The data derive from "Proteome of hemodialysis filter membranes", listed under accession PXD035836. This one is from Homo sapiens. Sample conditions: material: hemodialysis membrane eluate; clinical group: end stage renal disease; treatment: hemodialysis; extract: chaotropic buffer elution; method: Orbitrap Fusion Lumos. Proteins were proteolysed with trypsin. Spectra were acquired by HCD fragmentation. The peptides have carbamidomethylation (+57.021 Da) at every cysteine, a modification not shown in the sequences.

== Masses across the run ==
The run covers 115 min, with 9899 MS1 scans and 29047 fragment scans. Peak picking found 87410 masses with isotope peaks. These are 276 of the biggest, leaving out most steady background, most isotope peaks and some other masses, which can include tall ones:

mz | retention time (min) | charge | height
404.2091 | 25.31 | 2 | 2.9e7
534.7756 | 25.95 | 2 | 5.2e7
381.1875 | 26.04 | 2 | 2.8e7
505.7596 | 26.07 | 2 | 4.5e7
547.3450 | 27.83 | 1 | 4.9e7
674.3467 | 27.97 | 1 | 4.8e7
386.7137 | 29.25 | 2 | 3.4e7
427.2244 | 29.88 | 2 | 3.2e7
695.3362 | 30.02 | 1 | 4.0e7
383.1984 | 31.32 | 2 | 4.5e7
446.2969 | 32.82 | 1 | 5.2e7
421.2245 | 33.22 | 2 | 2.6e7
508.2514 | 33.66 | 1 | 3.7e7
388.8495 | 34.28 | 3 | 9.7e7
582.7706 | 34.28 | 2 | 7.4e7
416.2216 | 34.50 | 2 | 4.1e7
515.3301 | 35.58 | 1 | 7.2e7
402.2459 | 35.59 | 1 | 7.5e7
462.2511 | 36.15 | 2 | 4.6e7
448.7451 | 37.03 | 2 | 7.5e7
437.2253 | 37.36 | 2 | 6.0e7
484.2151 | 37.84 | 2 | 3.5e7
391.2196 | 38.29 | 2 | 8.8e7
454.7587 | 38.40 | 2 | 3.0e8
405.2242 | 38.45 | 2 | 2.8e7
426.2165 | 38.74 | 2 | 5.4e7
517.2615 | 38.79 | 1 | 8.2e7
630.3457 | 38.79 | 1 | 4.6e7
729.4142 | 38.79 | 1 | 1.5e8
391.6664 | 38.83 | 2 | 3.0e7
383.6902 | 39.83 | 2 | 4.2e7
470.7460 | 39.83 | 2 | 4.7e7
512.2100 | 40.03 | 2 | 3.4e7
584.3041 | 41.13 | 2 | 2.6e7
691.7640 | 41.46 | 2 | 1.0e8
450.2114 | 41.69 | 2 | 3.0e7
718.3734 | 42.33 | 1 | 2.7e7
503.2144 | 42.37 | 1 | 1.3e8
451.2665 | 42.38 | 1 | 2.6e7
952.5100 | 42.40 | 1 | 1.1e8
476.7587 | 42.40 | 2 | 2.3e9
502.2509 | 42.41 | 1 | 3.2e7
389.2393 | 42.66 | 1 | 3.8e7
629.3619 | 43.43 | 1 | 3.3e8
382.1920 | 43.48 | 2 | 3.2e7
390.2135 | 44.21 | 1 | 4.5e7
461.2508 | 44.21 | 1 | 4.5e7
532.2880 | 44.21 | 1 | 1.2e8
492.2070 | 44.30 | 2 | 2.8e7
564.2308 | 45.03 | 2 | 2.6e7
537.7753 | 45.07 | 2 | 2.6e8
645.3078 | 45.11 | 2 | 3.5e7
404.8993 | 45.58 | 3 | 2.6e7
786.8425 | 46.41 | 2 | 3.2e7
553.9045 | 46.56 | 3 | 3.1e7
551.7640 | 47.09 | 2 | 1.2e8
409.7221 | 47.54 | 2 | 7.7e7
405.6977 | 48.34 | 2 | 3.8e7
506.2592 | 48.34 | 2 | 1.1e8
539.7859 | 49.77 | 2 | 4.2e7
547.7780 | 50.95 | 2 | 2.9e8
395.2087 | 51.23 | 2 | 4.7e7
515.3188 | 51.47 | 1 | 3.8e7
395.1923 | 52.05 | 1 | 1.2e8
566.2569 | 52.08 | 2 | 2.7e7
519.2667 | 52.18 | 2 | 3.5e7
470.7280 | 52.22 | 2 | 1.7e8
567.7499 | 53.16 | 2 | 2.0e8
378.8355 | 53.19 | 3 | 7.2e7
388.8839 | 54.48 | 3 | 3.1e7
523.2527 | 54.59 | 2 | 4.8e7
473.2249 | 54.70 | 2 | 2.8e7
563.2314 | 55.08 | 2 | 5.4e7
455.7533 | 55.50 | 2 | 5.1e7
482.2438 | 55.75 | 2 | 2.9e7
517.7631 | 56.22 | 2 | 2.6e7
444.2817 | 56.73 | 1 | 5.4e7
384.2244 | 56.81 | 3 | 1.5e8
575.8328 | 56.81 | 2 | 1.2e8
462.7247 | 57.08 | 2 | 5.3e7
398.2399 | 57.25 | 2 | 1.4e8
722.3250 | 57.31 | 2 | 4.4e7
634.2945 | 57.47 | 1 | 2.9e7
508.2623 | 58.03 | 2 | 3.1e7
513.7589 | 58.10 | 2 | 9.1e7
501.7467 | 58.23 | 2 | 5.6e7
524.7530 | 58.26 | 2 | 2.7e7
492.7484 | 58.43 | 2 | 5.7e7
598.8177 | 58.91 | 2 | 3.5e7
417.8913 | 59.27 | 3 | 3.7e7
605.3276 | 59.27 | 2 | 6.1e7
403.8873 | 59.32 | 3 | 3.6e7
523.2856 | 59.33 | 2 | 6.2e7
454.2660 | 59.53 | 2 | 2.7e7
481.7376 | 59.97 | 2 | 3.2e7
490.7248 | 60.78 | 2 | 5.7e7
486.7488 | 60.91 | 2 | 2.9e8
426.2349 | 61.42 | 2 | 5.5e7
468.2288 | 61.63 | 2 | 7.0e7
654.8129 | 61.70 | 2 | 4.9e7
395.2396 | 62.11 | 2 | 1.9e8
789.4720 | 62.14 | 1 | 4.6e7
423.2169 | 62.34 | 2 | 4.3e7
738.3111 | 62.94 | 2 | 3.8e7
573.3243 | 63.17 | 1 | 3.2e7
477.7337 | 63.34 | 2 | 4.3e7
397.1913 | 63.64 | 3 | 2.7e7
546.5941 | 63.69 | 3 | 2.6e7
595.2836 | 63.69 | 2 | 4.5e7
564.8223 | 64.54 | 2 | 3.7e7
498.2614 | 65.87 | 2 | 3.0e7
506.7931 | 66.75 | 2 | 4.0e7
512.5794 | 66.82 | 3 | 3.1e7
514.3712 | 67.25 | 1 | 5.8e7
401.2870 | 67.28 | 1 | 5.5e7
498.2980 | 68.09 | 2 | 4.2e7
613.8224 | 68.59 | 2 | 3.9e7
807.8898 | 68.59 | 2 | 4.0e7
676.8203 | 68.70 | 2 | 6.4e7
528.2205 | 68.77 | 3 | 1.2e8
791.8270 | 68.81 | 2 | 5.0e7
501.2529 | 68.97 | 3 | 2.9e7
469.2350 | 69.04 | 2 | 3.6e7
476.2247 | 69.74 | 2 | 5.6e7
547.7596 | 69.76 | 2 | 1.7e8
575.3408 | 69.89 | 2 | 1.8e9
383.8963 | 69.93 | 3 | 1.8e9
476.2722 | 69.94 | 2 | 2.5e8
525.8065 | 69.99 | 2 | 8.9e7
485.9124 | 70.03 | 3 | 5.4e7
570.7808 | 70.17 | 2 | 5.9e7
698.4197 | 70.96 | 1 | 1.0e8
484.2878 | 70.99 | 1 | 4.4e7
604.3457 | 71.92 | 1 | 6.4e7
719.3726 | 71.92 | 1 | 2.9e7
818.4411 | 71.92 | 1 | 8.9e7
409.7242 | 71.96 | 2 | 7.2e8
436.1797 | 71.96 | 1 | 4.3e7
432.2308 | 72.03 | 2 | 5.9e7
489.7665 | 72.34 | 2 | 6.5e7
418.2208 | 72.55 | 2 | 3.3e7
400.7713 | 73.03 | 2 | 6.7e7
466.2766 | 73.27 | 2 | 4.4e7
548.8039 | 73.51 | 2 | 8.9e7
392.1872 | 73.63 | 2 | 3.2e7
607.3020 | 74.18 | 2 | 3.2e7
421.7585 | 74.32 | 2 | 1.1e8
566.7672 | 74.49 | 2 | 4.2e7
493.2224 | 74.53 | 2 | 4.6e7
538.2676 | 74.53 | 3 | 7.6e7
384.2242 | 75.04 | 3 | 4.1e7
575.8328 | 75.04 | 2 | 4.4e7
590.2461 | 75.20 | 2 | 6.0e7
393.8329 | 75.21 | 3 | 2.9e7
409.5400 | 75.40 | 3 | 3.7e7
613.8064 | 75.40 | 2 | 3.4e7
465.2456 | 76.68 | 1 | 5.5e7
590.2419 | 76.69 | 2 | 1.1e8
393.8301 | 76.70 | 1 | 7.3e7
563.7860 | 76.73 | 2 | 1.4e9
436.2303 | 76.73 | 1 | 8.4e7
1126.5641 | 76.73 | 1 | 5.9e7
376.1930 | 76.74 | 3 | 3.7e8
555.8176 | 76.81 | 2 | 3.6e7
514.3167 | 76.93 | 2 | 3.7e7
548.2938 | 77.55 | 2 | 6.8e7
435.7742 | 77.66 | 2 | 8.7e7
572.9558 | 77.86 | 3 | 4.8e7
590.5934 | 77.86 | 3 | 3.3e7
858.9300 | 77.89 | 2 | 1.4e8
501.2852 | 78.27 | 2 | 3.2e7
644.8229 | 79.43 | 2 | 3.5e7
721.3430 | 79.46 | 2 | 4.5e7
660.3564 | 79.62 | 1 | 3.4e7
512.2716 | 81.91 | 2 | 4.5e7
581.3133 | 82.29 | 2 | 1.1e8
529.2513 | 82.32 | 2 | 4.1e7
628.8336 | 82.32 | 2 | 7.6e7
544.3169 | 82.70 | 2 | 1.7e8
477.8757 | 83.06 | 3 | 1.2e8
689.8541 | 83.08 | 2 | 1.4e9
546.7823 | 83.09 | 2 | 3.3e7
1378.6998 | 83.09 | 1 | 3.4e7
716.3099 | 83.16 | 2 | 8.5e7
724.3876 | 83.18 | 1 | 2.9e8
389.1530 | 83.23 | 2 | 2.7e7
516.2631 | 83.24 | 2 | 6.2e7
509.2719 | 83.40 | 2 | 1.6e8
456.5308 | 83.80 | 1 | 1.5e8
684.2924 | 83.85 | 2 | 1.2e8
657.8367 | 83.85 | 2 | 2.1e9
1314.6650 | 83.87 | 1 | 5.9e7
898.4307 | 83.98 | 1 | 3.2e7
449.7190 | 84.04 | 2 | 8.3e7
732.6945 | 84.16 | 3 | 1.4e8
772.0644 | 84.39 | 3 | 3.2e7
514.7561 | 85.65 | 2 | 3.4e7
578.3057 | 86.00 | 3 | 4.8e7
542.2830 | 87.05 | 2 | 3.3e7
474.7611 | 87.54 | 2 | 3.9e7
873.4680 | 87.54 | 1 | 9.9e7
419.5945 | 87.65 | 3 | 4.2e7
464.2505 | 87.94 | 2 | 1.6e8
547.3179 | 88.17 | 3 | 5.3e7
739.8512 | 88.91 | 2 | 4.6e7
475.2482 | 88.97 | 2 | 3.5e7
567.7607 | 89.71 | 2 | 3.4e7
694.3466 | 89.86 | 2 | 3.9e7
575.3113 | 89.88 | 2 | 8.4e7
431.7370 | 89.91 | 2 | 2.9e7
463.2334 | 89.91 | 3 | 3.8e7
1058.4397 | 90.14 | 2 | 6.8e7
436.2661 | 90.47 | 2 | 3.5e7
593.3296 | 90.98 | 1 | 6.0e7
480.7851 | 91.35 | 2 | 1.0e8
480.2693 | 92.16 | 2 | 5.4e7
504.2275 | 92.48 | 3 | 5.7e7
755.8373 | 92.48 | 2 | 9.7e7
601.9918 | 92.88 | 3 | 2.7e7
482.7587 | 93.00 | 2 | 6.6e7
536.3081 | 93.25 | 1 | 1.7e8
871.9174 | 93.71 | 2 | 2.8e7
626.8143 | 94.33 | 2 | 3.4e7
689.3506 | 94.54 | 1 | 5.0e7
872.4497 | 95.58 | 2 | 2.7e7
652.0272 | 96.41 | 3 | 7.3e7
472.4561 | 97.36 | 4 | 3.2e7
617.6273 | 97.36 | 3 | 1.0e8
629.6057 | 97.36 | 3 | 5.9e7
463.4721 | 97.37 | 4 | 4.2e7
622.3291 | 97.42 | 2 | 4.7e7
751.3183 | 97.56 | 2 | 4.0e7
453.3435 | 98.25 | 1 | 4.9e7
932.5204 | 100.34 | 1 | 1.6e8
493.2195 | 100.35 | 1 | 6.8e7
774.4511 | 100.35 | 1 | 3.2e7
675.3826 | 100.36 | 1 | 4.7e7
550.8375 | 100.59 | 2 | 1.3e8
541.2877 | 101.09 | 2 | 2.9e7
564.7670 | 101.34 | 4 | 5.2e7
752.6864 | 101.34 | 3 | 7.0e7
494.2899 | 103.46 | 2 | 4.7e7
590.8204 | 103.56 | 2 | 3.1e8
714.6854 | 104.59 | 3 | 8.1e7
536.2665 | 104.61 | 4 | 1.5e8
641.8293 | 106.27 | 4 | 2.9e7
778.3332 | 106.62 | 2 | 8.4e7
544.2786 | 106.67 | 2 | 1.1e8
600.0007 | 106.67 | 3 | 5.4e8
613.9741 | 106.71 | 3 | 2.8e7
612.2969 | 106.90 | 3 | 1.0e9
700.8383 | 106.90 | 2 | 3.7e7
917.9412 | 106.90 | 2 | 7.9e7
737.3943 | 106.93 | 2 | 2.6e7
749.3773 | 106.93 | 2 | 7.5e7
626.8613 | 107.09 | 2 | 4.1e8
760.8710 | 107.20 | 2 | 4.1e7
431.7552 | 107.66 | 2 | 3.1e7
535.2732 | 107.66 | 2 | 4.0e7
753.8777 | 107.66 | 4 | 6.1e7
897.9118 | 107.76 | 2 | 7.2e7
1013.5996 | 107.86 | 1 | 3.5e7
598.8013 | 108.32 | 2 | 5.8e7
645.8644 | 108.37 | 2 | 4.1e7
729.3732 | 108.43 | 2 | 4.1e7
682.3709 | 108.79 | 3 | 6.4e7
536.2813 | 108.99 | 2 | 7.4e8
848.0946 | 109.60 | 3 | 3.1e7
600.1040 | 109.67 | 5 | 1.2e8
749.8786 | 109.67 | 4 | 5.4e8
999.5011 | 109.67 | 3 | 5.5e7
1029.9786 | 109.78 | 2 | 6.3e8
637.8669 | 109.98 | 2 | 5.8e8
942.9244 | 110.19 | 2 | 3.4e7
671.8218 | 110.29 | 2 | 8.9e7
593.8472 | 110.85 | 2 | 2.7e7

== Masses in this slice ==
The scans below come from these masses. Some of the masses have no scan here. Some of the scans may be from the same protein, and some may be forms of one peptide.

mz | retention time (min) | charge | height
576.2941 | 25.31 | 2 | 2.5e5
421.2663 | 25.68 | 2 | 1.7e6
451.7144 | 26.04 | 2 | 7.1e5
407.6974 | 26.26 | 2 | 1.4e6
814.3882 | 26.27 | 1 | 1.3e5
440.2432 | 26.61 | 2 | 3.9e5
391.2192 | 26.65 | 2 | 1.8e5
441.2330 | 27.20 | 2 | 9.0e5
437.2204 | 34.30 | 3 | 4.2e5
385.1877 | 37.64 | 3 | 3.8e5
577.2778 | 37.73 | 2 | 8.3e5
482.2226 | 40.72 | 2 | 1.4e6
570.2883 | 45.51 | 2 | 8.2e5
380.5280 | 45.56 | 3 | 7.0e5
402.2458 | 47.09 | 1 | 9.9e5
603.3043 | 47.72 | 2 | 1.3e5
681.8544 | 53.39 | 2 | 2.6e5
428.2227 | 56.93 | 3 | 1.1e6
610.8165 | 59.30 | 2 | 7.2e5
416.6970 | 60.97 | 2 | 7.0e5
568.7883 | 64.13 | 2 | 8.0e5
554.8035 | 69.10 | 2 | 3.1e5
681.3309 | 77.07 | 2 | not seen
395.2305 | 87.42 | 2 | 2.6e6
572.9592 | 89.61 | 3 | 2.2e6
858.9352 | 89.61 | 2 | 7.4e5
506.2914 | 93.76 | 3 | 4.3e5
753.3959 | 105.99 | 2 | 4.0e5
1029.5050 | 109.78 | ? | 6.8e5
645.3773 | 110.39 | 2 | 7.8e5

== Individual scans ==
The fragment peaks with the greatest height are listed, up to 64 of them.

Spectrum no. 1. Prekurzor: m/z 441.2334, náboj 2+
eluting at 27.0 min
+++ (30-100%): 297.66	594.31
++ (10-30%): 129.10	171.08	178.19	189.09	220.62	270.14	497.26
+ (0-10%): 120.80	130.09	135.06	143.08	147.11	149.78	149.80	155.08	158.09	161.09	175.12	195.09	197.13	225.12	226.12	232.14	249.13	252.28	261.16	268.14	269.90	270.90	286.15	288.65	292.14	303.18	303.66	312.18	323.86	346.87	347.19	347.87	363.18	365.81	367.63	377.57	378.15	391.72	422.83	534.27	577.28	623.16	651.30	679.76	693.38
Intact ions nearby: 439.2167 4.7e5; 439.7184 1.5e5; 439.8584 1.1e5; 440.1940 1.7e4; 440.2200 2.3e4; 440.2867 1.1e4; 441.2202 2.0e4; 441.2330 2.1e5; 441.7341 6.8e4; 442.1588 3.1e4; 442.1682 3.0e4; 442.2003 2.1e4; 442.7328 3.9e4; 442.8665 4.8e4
Peptide matches:
- STVPGHAGR (0.99)
Peak labels:
155.08,PG internal
158.09,y1-NH3
161.09,a2
171.08,b2-H2O
175.12,y1
189.09,b2
195.09,GH internal
197.13,VP internal
220.62,y4²⁺
232.14,y2
249.13,y5²⁺
270.14,b3-H2O
286.15,y3-NH3
292.14,PGH internal
297.66,y6²⁺
303.18,y3
347.19,y7²⁺
363.18,PGHA internal
497.26,y5
577.28,y6-NH3
594.31,y6
693.38,y7

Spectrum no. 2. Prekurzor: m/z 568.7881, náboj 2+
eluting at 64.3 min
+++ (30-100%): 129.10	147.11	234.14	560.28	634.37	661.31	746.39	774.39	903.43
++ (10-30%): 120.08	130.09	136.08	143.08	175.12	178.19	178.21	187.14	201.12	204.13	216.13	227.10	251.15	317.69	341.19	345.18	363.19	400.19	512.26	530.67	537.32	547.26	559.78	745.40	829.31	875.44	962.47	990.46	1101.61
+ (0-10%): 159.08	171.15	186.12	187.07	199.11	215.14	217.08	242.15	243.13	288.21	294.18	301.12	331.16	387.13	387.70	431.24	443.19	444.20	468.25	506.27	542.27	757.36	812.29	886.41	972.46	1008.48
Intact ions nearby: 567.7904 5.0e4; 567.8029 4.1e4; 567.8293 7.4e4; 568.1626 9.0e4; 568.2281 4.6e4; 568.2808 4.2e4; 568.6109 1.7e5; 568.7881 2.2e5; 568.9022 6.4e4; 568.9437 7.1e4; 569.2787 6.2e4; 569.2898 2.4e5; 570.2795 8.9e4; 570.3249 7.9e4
Peptide matches:
- RNEFNLESK (0.99)
Peak labels:
120.08,Imm-F
129.10,y1-H2O
130.09,y1-NH3
147.11,y1
215.14,LE-CO internal
216.13,y2-H2O
217.08,ES internal
234.14,y2
243.13,LE internal
331.16,b5²⁺
345.18,y3-H2O
363.19,y3
387.70,b6²⁺
400.19,b3
547.26,b4
559.78,prec-H2O²⁺
560.28,prec-NH3²⁺
661.31,b5
746.39,a6
757.36,b6-NH3
774.39,b6
875.44,a7
886.41,b7-NH3
903.43,b7
962.47,a8
972.46,b8-H2O
990.46,b8

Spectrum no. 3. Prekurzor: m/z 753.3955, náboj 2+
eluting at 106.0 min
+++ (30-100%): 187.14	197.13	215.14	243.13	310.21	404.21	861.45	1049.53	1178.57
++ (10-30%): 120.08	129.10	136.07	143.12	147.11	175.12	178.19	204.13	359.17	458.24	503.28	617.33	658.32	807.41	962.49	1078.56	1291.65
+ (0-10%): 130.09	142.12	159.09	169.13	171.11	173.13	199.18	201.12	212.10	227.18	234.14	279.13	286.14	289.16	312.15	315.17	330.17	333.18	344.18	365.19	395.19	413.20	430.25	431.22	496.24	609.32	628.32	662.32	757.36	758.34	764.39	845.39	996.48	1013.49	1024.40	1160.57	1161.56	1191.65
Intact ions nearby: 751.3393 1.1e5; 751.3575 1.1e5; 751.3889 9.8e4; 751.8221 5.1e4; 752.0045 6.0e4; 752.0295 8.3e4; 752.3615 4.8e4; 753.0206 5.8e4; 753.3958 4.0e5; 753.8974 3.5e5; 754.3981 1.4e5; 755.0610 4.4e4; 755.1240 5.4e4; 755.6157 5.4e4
Peptide matches:
- LTIESTPFNVAEGK (0.99)
Peak labels:
120.08,Imm-F
129.10,y1-H2O
130.09,y1-NH3
143.12,VA-CO internal
147.11,y1
171.11,VA internal
187.14,a2
197.13,b2-H2O
204.13,y2
215.14,b2
243.13,IE internal
286.14,STP internal
310.21,b3-H2O
312.15,IES-H2O internal
315.17,y3-H2O
330.17,IES internal
333.18,y3
344.18,TIE internal
359.17,PFN internal
404.21,y4
431.22,y8²⁺
458.24,PFNV internal
503.28,y5
617.33,y6
658.32,PFNVAE internal
764.39,y7
861.45,y8
962.49,y9
1049.53,y10
1160.57,y11-H2O
1161.56,y11-NH3
1178.57,y11
1291.65,y12

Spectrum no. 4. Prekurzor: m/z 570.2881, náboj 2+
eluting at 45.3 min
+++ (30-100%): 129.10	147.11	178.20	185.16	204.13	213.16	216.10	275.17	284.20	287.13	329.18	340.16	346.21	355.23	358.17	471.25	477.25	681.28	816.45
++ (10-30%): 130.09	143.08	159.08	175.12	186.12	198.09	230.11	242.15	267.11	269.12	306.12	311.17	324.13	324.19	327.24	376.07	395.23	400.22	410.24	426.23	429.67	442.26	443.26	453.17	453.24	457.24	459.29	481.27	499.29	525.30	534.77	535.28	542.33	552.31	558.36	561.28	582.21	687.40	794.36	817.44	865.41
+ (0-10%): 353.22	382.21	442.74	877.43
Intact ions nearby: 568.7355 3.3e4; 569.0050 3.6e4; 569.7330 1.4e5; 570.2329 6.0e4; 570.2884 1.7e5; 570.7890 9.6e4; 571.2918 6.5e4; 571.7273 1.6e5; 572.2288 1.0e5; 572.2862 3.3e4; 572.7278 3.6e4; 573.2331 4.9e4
Peptide matches:
- AN(deam)HEEVLAAGK (0.99)
Peak labels:
129.10,y1-H2O
130.09,y1-NH3
143.08,AA internal
147.11,y1
159.08,a2
185.16,VL-CO internal
186.12,y2-H2O
204.13,y2
213.16,VL internal
267.11,HE internal
275.17,y3
284.20,VLA internal
306.12,b3-H2O
324.13,b3
329.18,y4-NH3
346.21,y4
355.23,VLAA internal
442.26,y5-NH3
453.17,b4
459.29,y5
477.25,y9²⁺
534.77,y10²⁺
558.36,y6
561.28,prec-H2O²⁺
582.21,b5
681.28,b6
687.40,y7
794.36,b7
816.45,y8
865.41,b8

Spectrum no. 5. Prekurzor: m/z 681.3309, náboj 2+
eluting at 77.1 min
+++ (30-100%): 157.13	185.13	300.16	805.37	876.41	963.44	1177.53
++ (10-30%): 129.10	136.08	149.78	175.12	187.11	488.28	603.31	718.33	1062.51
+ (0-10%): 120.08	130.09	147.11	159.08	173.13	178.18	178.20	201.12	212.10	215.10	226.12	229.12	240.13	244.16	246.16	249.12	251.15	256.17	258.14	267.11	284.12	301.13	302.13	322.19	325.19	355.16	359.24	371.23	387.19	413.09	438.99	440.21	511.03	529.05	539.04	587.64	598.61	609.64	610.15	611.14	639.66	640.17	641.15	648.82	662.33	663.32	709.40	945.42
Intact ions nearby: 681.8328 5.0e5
Peptide matches:
- ALDVSASDDEIAR (0.99)
Peak labels:
157.13,a2
159.08,SA internal
175.12,y1
185.13,b2
187.11,VS internal
201.12,LD-CO internal
215.10,DV internal
229.12,LD internal
240.13,VSA-H2O internal
246.16,y2
258.14,VSA internal
284.12,DVS-H2O internal
300.16,b3
302.13,DVS internal
359.24,y3
488.28,y4
603.31,y5
718.33,y6
805.37,y7
876.41,y8
945.42,y9-H2O
963.44,y9
1062.51,y10
1177.53,y11

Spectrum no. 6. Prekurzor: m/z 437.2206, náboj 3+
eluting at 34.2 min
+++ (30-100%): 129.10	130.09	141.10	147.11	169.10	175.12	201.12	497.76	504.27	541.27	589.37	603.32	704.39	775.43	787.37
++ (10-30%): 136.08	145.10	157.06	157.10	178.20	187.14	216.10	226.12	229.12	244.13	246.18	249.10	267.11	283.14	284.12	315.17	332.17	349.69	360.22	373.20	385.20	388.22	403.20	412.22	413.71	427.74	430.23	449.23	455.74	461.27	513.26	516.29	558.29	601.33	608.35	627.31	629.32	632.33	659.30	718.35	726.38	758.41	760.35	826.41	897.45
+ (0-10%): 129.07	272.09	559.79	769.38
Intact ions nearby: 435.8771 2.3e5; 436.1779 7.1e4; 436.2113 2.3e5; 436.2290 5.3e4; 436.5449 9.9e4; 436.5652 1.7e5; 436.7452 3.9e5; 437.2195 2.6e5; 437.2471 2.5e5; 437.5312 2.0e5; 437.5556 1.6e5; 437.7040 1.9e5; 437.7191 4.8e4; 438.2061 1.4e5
Peptide matches:
- DLSPAGHEEAKR (0.99)
Peak labels:
175.12,y1
201.12,a2
226.12,PAG internal
229.12,b2
332.17,y9³⁺
385.20,y6²⁺
413.71,y7²⁺
449.23,y8²⁺
497.76,y9²⁺
632.33,y5
826.41,y7
897.45,y8

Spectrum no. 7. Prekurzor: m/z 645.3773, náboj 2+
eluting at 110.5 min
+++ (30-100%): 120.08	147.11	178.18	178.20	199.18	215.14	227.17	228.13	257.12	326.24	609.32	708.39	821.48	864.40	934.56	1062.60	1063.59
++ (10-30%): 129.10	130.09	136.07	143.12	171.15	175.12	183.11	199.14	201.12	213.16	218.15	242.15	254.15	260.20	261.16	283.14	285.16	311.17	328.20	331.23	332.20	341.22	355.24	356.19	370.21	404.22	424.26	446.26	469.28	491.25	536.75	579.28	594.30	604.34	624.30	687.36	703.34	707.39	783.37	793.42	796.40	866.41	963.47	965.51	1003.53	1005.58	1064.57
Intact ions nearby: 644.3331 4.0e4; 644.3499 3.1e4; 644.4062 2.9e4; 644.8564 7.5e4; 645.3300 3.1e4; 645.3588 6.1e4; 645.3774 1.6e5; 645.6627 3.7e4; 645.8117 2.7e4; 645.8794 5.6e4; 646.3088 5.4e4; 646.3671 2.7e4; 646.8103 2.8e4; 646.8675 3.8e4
Peptide matches:
- GAVGALLVYDIAK (0.99)
Peak labels:
129.10,y1-H2O
130.09,y1-NH3
136.07,Imm-Y
147.11,y1
201.12,y2-NH3
218.15,y2
228.13,b3
242.15,GAL internal
285.16,b4
326.24,LLV internal
328.20,a5
331.23,y3
355.24,GALL internal
356.19,b5
446.26,y4
469.28,b6
609.32,y5
708.39,y6
821.48,y7
934.56,y8

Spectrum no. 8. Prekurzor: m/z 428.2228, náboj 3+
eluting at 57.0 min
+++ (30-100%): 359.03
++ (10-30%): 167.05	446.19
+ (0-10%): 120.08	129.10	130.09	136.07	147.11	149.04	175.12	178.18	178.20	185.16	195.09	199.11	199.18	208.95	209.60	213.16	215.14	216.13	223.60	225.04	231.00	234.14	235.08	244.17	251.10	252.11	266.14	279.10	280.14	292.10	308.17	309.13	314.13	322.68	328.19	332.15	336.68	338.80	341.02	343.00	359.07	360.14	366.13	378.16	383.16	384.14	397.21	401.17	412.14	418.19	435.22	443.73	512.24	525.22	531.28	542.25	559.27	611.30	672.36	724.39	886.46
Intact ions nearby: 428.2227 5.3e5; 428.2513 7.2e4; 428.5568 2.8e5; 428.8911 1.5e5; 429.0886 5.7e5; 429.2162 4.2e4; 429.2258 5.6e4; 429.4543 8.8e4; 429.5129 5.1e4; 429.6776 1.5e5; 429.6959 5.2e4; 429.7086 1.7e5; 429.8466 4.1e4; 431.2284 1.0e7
Peptide matches:
- NHGHILVDYSK (0.99)
Peak labels:
129.10,y1-H2O
130.09,y1-NH3
136.07,Imm-Y
147.11,y1
199.11,y3²⁺
216.13,y2-H2O
223.60,b4²⁺
234.14,y2
235.08,b2-NH3
252.11,b2
280.14,b5²⁺
292.10,b3-NH3
308.17,GHI internal
309.13,b3
328.19,LVD internal
332.15,HGH internal
336.68,b6²⁺
366.13,DYS internal
378.16,VDY internal
397.21,y3
418.19,a4
435.22,b8-NH3²⁺
443.73,b8²⁺
446.19,b4
512.24,y4
531.28,a5
542.25,b5-NH3
559.27,b5
611.30,y5
672.36,b6
724.39,y6
886.46,b8

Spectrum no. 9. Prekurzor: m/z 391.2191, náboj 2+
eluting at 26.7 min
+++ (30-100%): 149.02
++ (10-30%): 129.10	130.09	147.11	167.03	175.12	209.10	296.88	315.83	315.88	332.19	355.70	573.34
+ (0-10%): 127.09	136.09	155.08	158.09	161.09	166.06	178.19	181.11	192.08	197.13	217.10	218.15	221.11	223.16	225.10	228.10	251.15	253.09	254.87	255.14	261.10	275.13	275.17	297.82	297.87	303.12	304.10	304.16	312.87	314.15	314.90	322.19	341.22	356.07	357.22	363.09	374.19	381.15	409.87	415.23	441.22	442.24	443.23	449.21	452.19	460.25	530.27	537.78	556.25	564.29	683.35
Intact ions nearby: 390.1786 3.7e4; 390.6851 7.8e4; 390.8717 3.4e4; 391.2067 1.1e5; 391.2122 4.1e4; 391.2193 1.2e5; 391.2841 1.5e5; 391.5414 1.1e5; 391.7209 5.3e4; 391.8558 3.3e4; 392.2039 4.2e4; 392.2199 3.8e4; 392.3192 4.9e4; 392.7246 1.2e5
Peptide matches:
- AHLQGGAK (0.99)
Peak labels:
129.10,y1-H2O
130.09,y1-NH3
147.11,y1
181.11,a2
209.10,b2
218.15,y2
275.17,y3
314.15,QGGA internal
322.19,b3
332.19,y4
355.70,y7²⁺
443.23,y5-NH3
460.25,y5
564.29,b6
573.34,y6

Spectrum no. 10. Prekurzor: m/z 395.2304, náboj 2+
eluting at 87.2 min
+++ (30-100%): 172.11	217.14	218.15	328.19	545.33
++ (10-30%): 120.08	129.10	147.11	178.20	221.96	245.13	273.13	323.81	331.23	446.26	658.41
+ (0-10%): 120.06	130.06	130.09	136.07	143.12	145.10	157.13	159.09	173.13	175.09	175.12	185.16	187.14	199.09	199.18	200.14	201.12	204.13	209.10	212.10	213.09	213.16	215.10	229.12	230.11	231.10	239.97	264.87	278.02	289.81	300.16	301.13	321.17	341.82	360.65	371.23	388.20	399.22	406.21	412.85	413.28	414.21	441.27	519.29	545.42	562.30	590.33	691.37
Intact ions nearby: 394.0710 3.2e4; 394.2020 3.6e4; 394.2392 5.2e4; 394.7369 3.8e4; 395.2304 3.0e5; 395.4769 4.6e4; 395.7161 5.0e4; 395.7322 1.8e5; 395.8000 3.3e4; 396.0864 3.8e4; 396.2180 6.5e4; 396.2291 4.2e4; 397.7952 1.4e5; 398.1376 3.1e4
Peptide matches:
- MLVDLAK (0.95)
Peak labels:
129.10,y1-H2O
130.09,y1-NH3
147.11,y1
185.16,LV-CO internal
200.14,y2-H2O
201.12,y2-NH3
213.16,LV internal
215.10,VD internal
217.14,a2
218.15,y2
229.12,DL internal
245.13,b2
300.16,DLA internal
328.19,LVD internal
331.23,y3
399.22,VDLA internal
441.27,LVDL internal
446.26,y4
545.33,y5
658.41,y6

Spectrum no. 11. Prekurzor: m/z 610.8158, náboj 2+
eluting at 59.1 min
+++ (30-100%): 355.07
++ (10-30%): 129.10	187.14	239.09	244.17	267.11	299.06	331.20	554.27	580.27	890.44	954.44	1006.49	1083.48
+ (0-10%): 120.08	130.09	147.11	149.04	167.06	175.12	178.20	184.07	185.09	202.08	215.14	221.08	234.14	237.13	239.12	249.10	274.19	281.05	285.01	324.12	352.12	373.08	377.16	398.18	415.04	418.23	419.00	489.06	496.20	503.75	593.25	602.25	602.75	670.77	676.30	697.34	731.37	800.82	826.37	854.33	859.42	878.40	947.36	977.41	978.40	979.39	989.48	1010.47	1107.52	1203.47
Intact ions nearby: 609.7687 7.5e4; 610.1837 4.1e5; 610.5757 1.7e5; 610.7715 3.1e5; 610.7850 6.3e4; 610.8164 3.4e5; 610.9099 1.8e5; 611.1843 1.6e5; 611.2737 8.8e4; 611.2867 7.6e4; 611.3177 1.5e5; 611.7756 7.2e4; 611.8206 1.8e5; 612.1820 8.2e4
Peptide matches:
- TIFQERDPSK (0.99)
Peak labels:
120.08,Imm-F
129.10,y1-H2O
130.09,y1-NH3
147.11,y1
187.14,a2
215.14,b2
234.14,y2
331.20,y3
503.75,y8²⁺
731.37,y6
859.42,y7
890.44,b7
989.48,y8-NH3
1006.49,y8

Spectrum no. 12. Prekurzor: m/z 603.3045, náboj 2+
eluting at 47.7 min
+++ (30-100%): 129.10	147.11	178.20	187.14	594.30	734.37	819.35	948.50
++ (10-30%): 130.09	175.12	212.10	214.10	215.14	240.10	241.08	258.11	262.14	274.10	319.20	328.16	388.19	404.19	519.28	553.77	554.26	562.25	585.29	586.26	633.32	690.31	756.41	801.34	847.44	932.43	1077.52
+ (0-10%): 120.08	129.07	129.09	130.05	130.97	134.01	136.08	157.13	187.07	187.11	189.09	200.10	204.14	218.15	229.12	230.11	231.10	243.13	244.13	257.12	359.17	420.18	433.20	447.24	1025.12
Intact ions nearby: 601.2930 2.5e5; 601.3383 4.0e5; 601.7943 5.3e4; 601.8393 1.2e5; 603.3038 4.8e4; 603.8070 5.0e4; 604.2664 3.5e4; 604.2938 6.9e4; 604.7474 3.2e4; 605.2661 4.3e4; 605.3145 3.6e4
Peptide matches:
- QETITNAETAK (0.99)
Peak labels:
129.10,y1-H2O
130.09,y1-NH3
147.11,y1
218.15,y2
230.11,a2
240.10,b2-H2O
241.08,b2-NH3
258.11,b2
319.20,y3
359.17,y7-NH3²⁺
519.28,y5
594.30,prec-H2O²⁺
633.32,y6
734.37,y7
847.44,y8
948.50,y9
1077.52,y10

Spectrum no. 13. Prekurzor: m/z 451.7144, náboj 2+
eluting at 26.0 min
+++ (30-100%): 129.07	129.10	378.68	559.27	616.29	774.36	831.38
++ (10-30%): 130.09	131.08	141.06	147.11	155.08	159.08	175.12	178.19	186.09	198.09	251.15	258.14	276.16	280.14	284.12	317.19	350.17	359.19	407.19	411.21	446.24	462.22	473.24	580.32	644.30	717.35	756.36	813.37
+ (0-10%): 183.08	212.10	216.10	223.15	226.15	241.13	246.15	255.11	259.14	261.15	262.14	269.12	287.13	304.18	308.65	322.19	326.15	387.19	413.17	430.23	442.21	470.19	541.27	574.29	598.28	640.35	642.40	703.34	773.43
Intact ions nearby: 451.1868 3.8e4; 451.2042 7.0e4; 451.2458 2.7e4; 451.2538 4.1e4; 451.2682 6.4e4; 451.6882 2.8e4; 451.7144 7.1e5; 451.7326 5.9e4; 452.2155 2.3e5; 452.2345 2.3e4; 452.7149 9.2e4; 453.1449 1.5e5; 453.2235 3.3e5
Peptide matches:
- AGGTGPGEEK (0.99)
Peak labels:
129.07,b2
129.10,y1-H2O
130.09,y1-NH3
131.08,GT-CO internal
141.06,GT-H2O internal
147.11,y1
155.08,GP internal
159.08,GT internal
186.09,b3
198.09,GGT-H2O internal
212.10,GPG internal
216.10,GGT internal
258.14,y2-H2O
259.14,a4
269.12,b4-H2O
276.16,y2
280.14,y5²⁺
284.12,PGE internal
287.13,b4
308.65,y6²⁺
326.15,b5-H2O
350.17,y7-H2O²⁺
378.68,y8-H2O²⁺
387.19,y3-H2O
407.19,y9-H2O²⁺
413.17,PGEE internal
462.22,y4
559.27,y5
598.28,y6-H2O
616.29,y6
774.36,y8
813.37,y9-H2O
831.38,y9

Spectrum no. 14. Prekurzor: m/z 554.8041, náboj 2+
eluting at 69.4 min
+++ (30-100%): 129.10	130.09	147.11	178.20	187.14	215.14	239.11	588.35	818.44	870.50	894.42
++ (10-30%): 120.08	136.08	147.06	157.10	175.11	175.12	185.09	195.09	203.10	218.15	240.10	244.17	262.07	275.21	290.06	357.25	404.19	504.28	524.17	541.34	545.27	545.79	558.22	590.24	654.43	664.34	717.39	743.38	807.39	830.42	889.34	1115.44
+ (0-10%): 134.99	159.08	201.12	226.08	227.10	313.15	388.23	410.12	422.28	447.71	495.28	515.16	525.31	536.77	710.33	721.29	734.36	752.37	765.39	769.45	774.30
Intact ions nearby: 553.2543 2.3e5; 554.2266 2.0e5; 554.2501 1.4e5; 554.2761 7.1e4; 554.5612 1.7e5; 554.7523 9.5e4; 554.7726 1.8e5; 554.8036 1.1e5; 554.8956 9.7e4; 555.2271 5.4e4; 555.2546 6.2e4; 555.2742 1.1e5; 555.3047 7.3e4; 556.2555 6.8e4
Peptide matches:
- THTDLPSPLK (0.99)
Peak labels:
129.10,y1-H2O
130.09,y1-NH3
147.11,y1
239.11,b2
357.25,y3
495.28,y9-H2O²⁺
504.28,y9²⁺
541.34,y5
545.79,prec-H2O²⁺
654.43,y6
734.36,b7-H2O
752.37,b7
769.45,y7
870.50,y8

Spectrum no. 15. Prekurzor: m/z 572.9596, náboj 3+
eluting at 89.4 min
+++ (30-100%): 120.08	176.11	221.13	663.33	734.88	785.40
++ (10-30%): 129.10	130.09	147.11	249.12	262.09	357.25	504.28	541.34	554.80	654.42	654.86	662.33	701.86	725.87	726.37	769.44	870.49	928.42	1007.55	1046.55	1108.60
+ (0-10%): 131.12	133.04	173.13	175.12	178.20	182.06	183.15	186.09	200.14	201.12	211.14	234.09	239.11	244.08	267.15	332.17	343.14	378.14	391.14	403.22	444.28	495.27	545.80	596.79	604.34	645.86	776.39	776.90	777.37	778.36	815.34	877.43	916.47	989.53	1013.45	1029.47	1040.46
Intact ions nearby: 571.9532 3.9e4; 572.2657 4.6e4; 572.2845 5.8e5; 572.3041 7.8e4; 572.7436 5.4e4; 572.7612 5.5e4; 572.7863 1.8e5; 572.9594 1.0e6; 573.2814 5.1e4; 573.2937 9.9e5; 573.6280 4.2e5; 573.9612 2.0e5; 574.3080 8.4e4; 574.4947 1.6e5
Relative to scan 14, the neutral mass is about 608.26 Da heavier. The peaks in common include scan 14's y1, y3, y5, y6, y7, y8 and y9²⁺.
Peptide matches:
- FTCTVTHTDLPSPLK (0.99)
Peak labels:
120.08,Imm-F
129.10,y1-H2O
130.09,y1-NH3
133.04,Imm-C(cam)
147.11,y1
173.13,TV-CO internal
183.15,LP-CO internal
201.12,TV internal
211.14,LP internal
221.13,a2
234.09,TC-CO internal
239.11,TH internal
244.08,TC-H2O internal
249.12,b2
262.09,TC internal
357.25,y3
391.14,b3-H2O
444.28,y4
495.27,y9-H2O²⁺
504.28,y9²⁺
541.34,y5
545.80,y10-H2O²⁺
554.80,y10²⁺
604.34,y11²⁺
645.86,y12-H2O²⁺
654.42,y6
654.86,y12²⁺
725.87,y13-H2O²⁺
726.37,y13-H2O²⁺+i
734.88,y13²⁺
769.44,y7
776.39,y14-H2O²⁺
776.90,y14-H2O²⁺+i
785.40,y14²⁺
870.49,y8
989.53,y9-H2O
1007.55,y9
1108.60,y10

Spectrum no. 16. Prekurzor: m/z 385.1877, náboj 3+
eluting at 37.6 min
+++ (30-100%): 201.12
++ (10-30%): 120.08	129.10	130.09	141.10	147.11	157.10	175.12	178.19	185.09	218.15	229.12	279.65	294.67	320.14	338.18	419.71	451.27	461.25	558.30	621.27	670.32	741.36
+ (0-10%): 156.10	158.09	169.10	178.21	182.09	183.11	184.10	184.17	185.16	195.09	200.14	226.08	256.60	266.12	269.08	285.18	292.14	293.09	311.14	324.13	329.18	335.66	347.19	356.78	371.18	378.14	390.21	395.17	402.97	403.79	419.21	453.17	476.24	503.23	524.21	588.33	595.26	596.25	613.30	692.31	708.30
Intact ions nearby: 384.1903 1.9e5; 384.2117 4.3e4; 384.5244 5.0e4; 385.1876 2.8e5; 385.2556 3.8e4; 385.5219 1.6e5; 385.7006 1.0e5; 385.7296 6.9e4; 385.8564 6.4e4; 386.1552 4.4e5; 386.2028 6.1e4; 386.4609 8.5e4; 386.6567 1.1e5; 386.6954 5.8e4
Against scan 6, this peptide measures about 156.10 Da lighter. Shared peaks include that scan's b2. Moved by the same mass, divided by the ion's charge: scan 6's y5 to 476.24 (y4 here), y7 to 670.32 (y6 here), y7²⁺ to 335.66 (y6²⁺ here), y8 to 741.36 (y7 here), y8²⁺ to 371.18 (y7²⁺ here).
Peptide matches:
- DLSPAGHEEAK (0.99)
Peak labels:
129.10,y1-H2O
130.09,y1-NH3
141.10,PA-CO internal
147.11,y1
157.10,SP-CO internal
169.10,PA internal
185.09,SP internal
195.09,GH internal
200.14,y2-H2O
201.12,a2
218.15,y2
229.12,b2
266.12,AGH internal
324.13,GHE internal
329.18,y3-H2O
335.66,y6²⁺
347.19,y3
371.18,y7²⁺
395.17,AGHE internal
419.71,y8²⁺
453.17,GHEE internal
476.24,y4
613.30,y5
621.27,PAGHEE internal
670.32,y6
741.36,y7

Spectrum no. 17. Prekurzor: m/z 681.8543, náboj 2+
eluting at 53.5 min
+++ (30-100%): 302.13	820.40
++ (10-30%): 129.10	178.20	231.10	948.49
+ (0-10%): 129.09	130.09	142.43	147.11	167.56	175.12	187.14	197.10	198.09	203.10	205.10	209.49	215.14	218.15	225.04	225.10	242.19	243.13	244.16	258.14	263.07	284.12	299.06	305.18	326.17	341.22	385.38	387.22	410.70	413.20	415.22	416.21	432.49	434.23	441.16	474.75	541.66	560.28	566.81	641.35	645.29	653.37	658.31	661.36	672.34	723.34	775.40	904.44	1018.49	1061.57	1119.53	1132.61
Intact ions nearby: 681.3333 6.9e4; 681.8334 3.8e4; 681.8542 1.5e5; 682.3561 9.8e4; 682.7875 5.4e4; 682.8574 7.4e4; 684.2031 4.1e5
Peptide matches:
- TEALKPYSSGGPR (0.99)
Peak labels:
175.12,y1
203.10,a2
231.10,b2
242.19,LK internal
284.12,b3-H2O
302.13,b3
387.22,a4
410.70,y8²⁺
415.22,b4
474.75,y9²⁺
560.28,y6
566.81,y11²⁺
723.34,y7
820.40,y8
948.49,y9
1061.57,y10
1132.61,y11

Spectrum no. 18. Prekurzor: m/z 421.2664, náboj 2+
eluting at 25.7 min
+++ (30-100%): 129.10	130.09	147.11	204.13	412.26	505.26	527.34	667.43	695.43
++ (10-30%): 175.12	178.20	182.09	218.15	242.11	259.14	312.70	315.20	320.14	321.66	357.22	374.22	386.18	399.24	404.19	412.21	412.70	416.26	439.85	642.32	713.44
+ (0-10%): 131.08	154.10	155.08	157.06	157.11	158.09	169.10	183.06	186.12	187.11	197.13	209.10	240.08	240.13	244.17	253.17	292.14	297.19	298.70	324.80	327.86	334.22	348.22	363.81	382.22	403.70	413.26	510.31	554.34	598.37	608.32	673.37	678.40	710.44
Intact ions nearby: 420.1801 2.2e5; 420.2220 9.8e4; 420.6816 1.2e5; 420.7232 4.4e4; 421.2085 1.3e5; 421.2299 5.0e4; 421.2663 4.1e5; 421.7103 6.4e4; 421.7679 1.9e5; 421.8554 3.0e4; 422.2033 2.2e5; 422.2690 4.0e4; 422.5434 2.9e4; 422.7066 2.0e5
Peptide matches:
- RLEKPAK (0.90)
Peak labels:
129.10,y1-H2O
130.09,y1-NH3
147.11,y1
218.15,y2
253.17,b2-NH3
297.19,y3-H2O
312.70,b5²⁺
315.20,y3
334.22,y6-H2O²⁺
348.22,b6²⁺
382.22,b3-NH3
399.24,b3
412.26,prec-H2O²⁺
510.31,b4-NH3
527.34,b4
554.34,y5-H2O
667.43,a6
678.40,b6-NH3
695.43,b6

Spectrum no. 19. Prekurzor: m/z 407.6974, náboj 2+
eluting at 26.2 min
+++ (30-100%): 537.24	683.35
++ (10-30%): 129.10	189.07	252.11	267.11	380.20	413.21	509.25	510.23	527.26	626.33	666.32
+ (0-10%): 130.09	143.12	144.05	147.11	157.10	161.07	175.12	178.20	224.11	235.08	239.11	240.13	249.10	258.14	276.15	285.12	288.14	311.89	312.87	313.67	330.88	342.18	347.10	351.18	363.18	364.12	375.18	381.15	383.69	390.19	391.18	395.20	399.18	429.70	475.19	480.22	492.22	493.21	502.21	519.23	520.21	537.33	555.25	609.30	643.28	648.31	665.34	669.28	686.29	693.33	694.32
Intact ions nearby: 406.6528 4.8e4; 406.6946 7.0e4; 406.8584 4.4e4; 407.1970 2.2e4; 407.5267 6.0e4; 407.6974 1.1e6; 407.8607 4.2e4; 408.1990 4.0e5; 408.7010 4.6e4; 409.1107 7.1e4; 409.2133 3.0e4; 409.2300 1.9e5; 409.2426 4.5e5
Peptide matches:
- MGVNHEK (0.99)
Peak labels:
129.10,y1-H2O
130.09,y1-NH3
147.11,y1
157.10,GV internal
161.07,a2
189.07,b2
224.11,NH-CO internal
239.11,HE-CO internal
249.10,HE-H2O internal
252.11,NH internal
258.14,y2-H2O
267.11,HE internal
276.15,y2
288.14,b3
313.67,y5²⁺
342.18,y6²⁺
351.18,VNH internal
381.15,NHE internal
395.20,y3-H2O
399.18,prec-NH3²⁺
413.21,y3
480.22,VNHE internal
509.25,y4-H2O
510.23,y4-NH3
527.26,y4
609.30,y5-NH3
626.33,y5
665.34,y6-H2O
666.32,y6-NH3
683.35,y6

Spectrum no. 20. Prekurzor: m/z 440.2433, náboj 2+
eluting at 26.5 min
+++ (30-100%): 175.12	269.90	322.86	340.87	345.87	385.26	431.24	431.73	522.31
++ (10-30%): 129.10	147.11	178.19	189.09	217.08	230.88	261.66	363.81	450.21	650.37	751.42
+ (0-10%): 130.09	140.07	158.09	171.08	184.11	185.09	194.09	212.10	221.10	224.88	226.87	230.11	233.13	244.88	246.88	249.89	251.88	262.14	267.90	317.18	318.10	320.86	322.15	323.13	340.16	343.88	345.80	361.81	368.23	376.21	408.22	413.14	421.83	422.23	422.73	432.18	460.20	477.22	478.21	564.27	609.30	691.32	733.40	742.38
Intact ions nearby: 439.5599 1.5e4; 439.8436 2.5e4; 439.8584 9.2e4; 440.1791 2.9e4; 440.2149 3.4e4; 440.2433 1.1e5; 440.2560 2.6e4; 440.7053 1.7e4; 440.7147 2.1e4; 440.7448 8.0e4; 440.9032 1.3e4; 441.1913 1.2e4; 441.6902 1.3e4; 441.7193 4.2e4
Peptide matches:
- QTQHPIR (0.98)
Peak labels:
158.09,y1-NH3
175.12,y1
212.10,b2-H2O
230.11,b2
261.66,y4²⁺
317.18,y5-NH3²⁺
340.16,b3-H2O
368.23,y3-NH3
376.21,y6²⁺
385.26,y3
431.24,prec-H2O²⁺
477.22,b4-H2O
478.21,b4-NH3
522.31,y4
650.37,y5
733.40,y6-H2O
751.42,y6

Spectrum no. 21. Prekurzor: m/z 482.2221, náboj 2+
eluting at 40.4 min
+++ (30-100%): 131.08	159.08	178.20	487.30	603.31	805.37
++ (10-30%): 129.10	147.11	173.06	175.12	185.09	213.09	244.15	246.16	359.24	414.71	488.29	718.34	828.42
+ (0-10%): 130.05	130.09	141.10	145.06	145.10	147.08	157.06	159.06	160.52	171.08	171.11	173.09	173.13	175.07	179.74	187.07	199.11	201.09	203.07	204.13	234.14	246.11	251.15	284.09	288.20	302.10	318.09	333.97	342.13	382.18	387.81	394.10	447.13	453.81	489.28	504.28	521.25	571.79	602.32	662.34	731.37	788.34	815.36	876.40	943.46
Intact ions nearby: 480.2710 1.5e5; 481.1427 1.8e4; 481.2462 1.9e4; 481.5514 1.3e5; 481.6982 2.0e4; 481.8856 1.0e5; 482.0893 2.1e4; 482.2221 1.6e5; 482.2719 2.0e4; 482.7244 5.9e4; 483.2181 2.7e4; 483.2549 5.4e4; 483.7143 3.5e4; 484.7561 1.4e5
Relative to scan 5, the neutral mass is about 398.22 Da lighter. The peaks in common include that scan's y1, y2, y3, y5, y6, y7 and y8.
Peptide matches:
- SASDDEIAR (0.99)
Peak labels:
131.08,a2
159.08,b2
175.07,SD-CO internal
175.12,y1
203.07,SD internal
246.11,b3
246.16,y2
318.09,SDD internal
359.24,y3
447.13,SDDE internal
603.31,y5
718.34,y6
788.34,y7-NH3
805.37,y7
876.40,y8

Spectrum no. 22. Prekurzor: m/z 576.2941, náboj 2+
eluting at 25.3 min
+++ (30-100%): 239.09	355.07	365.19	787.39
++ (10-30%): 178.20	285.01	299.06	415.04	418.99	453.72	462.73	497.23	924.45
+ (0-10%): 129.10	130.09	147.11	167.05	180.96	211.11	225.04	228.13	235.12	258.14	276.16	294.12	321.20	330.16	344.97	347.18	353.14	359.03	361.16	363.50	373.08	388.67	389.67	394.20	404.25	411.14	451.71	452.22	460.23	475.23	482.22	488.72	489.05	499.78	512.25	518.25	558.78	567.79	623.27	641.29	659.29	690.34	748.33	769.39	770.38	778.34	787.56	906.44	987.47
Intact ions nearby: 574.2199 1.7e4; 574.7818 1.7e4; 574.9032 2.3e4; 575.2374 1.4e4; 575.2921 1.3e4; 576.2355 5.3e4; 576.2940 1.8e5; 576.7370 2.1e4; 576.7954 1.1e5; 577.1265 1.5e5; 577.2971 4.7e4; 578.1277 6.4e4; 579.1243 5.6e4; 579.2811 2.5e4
Peptide matches:
- VQHPN(deam)GNKEK (0.45)
- VQHPNGN(deam)KEK (0.45)
The doubt is over which residue is modified.
Peak labels (first sequence):
129.10,y1-H2O
130.09,y1-NH3
147.11,y1
211.11,b2-NH3
228.13,b2
258.14,y2-H2O
276.16,y2
347.18,b3-H2O
365.19,b3
394.20,y7²⁺
404.25,y3
453.72,y8-H2O²⁺
462.73,y8²⁺
512.25,PN(deam)GNK internal
641.29,PN(deam)GNKE internal
690.34,y6
748.33,b7
769.39,y7-H2O
787.39,y7
906.44,y8-H2O
924.45,y8
987.47,b9-H2O

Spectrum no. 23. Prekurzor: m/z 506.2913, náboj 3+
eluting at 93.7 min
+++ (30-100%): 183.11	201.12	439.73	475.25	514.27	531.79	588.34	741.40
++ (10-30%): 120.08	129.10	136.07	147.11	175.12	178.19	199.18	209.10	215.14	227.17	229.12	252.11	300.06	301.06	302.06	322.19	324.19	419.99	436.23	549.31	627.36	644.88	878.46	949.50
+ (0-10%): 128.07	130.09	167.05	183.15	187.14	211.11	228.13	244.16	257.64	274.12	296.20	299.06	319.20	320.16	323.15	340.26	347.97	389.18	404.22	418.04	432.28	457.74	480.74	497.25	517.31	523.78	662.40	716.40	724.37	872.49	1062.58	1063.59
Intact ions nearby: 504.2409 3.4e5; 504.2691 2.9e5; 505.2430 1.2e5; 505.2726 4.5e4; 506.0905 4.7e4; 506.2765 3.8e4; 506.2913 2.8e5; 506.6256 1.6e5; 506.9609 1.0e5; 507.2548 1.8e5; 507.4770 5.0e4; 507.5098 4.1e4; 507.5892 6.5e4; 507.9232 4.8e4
Peptide matches:
- EVLLLAHNLPQNR (0.99)
Peak labels:
175.12,y1
199.18,LL-CO internal
201.12,a2
209.10,AH internal
211.11,b2-H2O
227.17,LL internal
228.13,NL internal
229.12,b2
252.11,HN internal
257.64,y4²⁺
322.19,LAH internal
323.15,AHN internal
324.19,b3-H2O
340.26,LLL internal
436.23,LAHN internal
439.73,y7²⁺
475.25,y8²⁺
497.25,y4-NH3
514.27,y4
531.79,y9²⁺
588.34,y10²⁺
627.36,y5
644.88,y11²⁺
724.37,y6-NH3
741.40,y6
872.49,b8-H2O
878.46,y7
949.50,y8
1062.58,y9

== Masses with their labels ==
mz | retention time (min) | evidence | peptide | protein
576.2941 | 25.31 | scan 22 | VQHPN(deam)GNKEK (site uncertain) | IGHM
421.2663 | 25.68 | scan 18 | RLEKPAK | GAPDH
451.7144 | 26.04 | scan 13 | AGGTGPGEEK | APEH
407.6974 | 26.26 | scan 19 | MGVNHEK | GAPDH
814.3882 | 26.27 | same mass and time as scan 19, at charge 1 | MGVNHEK | GAPDH
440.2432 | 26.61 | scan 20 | QTQHPIR | GPI
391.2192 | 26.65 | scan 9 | AHLQGGAK | GAPDH
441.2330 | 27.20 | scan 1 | STVPGHAGR | PNP
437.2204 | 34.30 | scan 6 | DLSPAGHEEAKR | PGAM1 (or a close relative)
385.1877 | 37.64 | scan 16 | DLSPAGHEEAK | PGAM1 (or a close relative)
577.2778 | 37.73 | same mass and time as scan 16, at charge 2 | DLSPAGHEEAK | PGAM1 (or a close relative)
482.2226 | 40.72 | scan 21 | SASDDEIAR | APEH
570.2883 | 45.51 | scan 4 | AN(deam)HEEVLAAGK | PNP
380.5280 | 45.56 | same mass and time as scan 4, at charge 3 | AN(deam)HEEVLAAGK | PNP
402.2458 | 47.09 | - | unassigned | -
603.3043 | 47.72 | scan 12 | QETITNAETAK | GPI
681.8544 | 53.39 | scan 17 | TEALKPYSSGGPR | GPI
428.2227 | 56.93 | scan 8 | NHGHILVDYSK | GPI
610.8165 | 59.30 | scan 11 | TIFQERDPSK | GAPDH
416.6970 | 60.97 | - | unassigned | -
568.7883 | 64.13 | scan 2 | RNEFNLESK | RAB11B (or a close relative)
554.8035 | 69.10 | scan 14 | THTDLPSPLK | IGHM (or a close relative)
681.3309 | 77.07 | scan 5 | ALDVSASDDEIAR | APEH
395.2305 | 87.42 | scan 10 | MLVDLAK | GPI
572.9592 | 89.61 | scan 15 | FTCTVTHTDLPSPLK | IGHM (or a close relative)
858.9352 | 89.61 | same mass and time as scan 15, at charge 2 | FTCTVTHTDLPSPLK | IGHM (or a close relative)
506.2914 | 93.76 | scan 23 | EVLLLAHNLPQNR | CEACAM6
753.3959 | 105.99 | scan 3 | LTIESTPFNVAEGK | CEACAM6 (or a close relative)
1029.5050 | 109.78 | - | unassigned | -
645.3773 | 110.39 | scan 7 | GAVGALLVYDIAK | RAB11B (or a close relative)

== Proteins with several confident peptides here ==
- Scans 1 and 4: 2 peptides of Purine nucleoside phosphorylase (PNP, P00491). These scans cover residues 59-67 and 255-265 of its 289 residues.
- Scans 2 and 7: 2 peptides of Ras-related protein Rab-11B (RAB11B, Q15907). These scans cover residues 33-41 and 83-95 of its 218 residues. Each could also come from a close relative.
- Scans 3 and 23: 2 peptides of Cell adhesion molecule CEACAM6 (CEACAM6, P40199). These scans cover residues 36-62 of its 344 residues. 1 of the peptides could also come from a close relative.
- Scans 5, 13 and 21: 3 peptides of Acylamino-acid-releasing enzyme (APEH, P13798). These scans cover residues 109-118 and 181-193 of its 732 residues.
- Scans 6 and 16: 2 peptides of Phosphoglycerate mutase 1 (PGAM1, P18669). These scans cover residues 29-40 of its 254 residues. Each could also come from a close relative.
- Scans 8, 10, 12, 17 and 20: 5 peptides of Glucose-6-phosphate isomerase (GPI, P06744). These scans cover residues 47-57, 67-73, 168-180, 216-226 and 411-417 of its 558 residues.
- Scans 9, 11, 18 and 19: 4 peptides of Glyceraldehyde-3-phosphate dehydrogenase (GAPDH, P04406). These scans cover residues 75-84, 110-117, 133-139 and 248-254 of its 335 residues.
- Scans 14, 15 and 22: 3 peptides of Immunoglobulin heavy constant mu (IGHM, P01871). These scans cover residues 90-99 and 301-315 of its 474 residues. 2 of the peptides could also come from a close relative.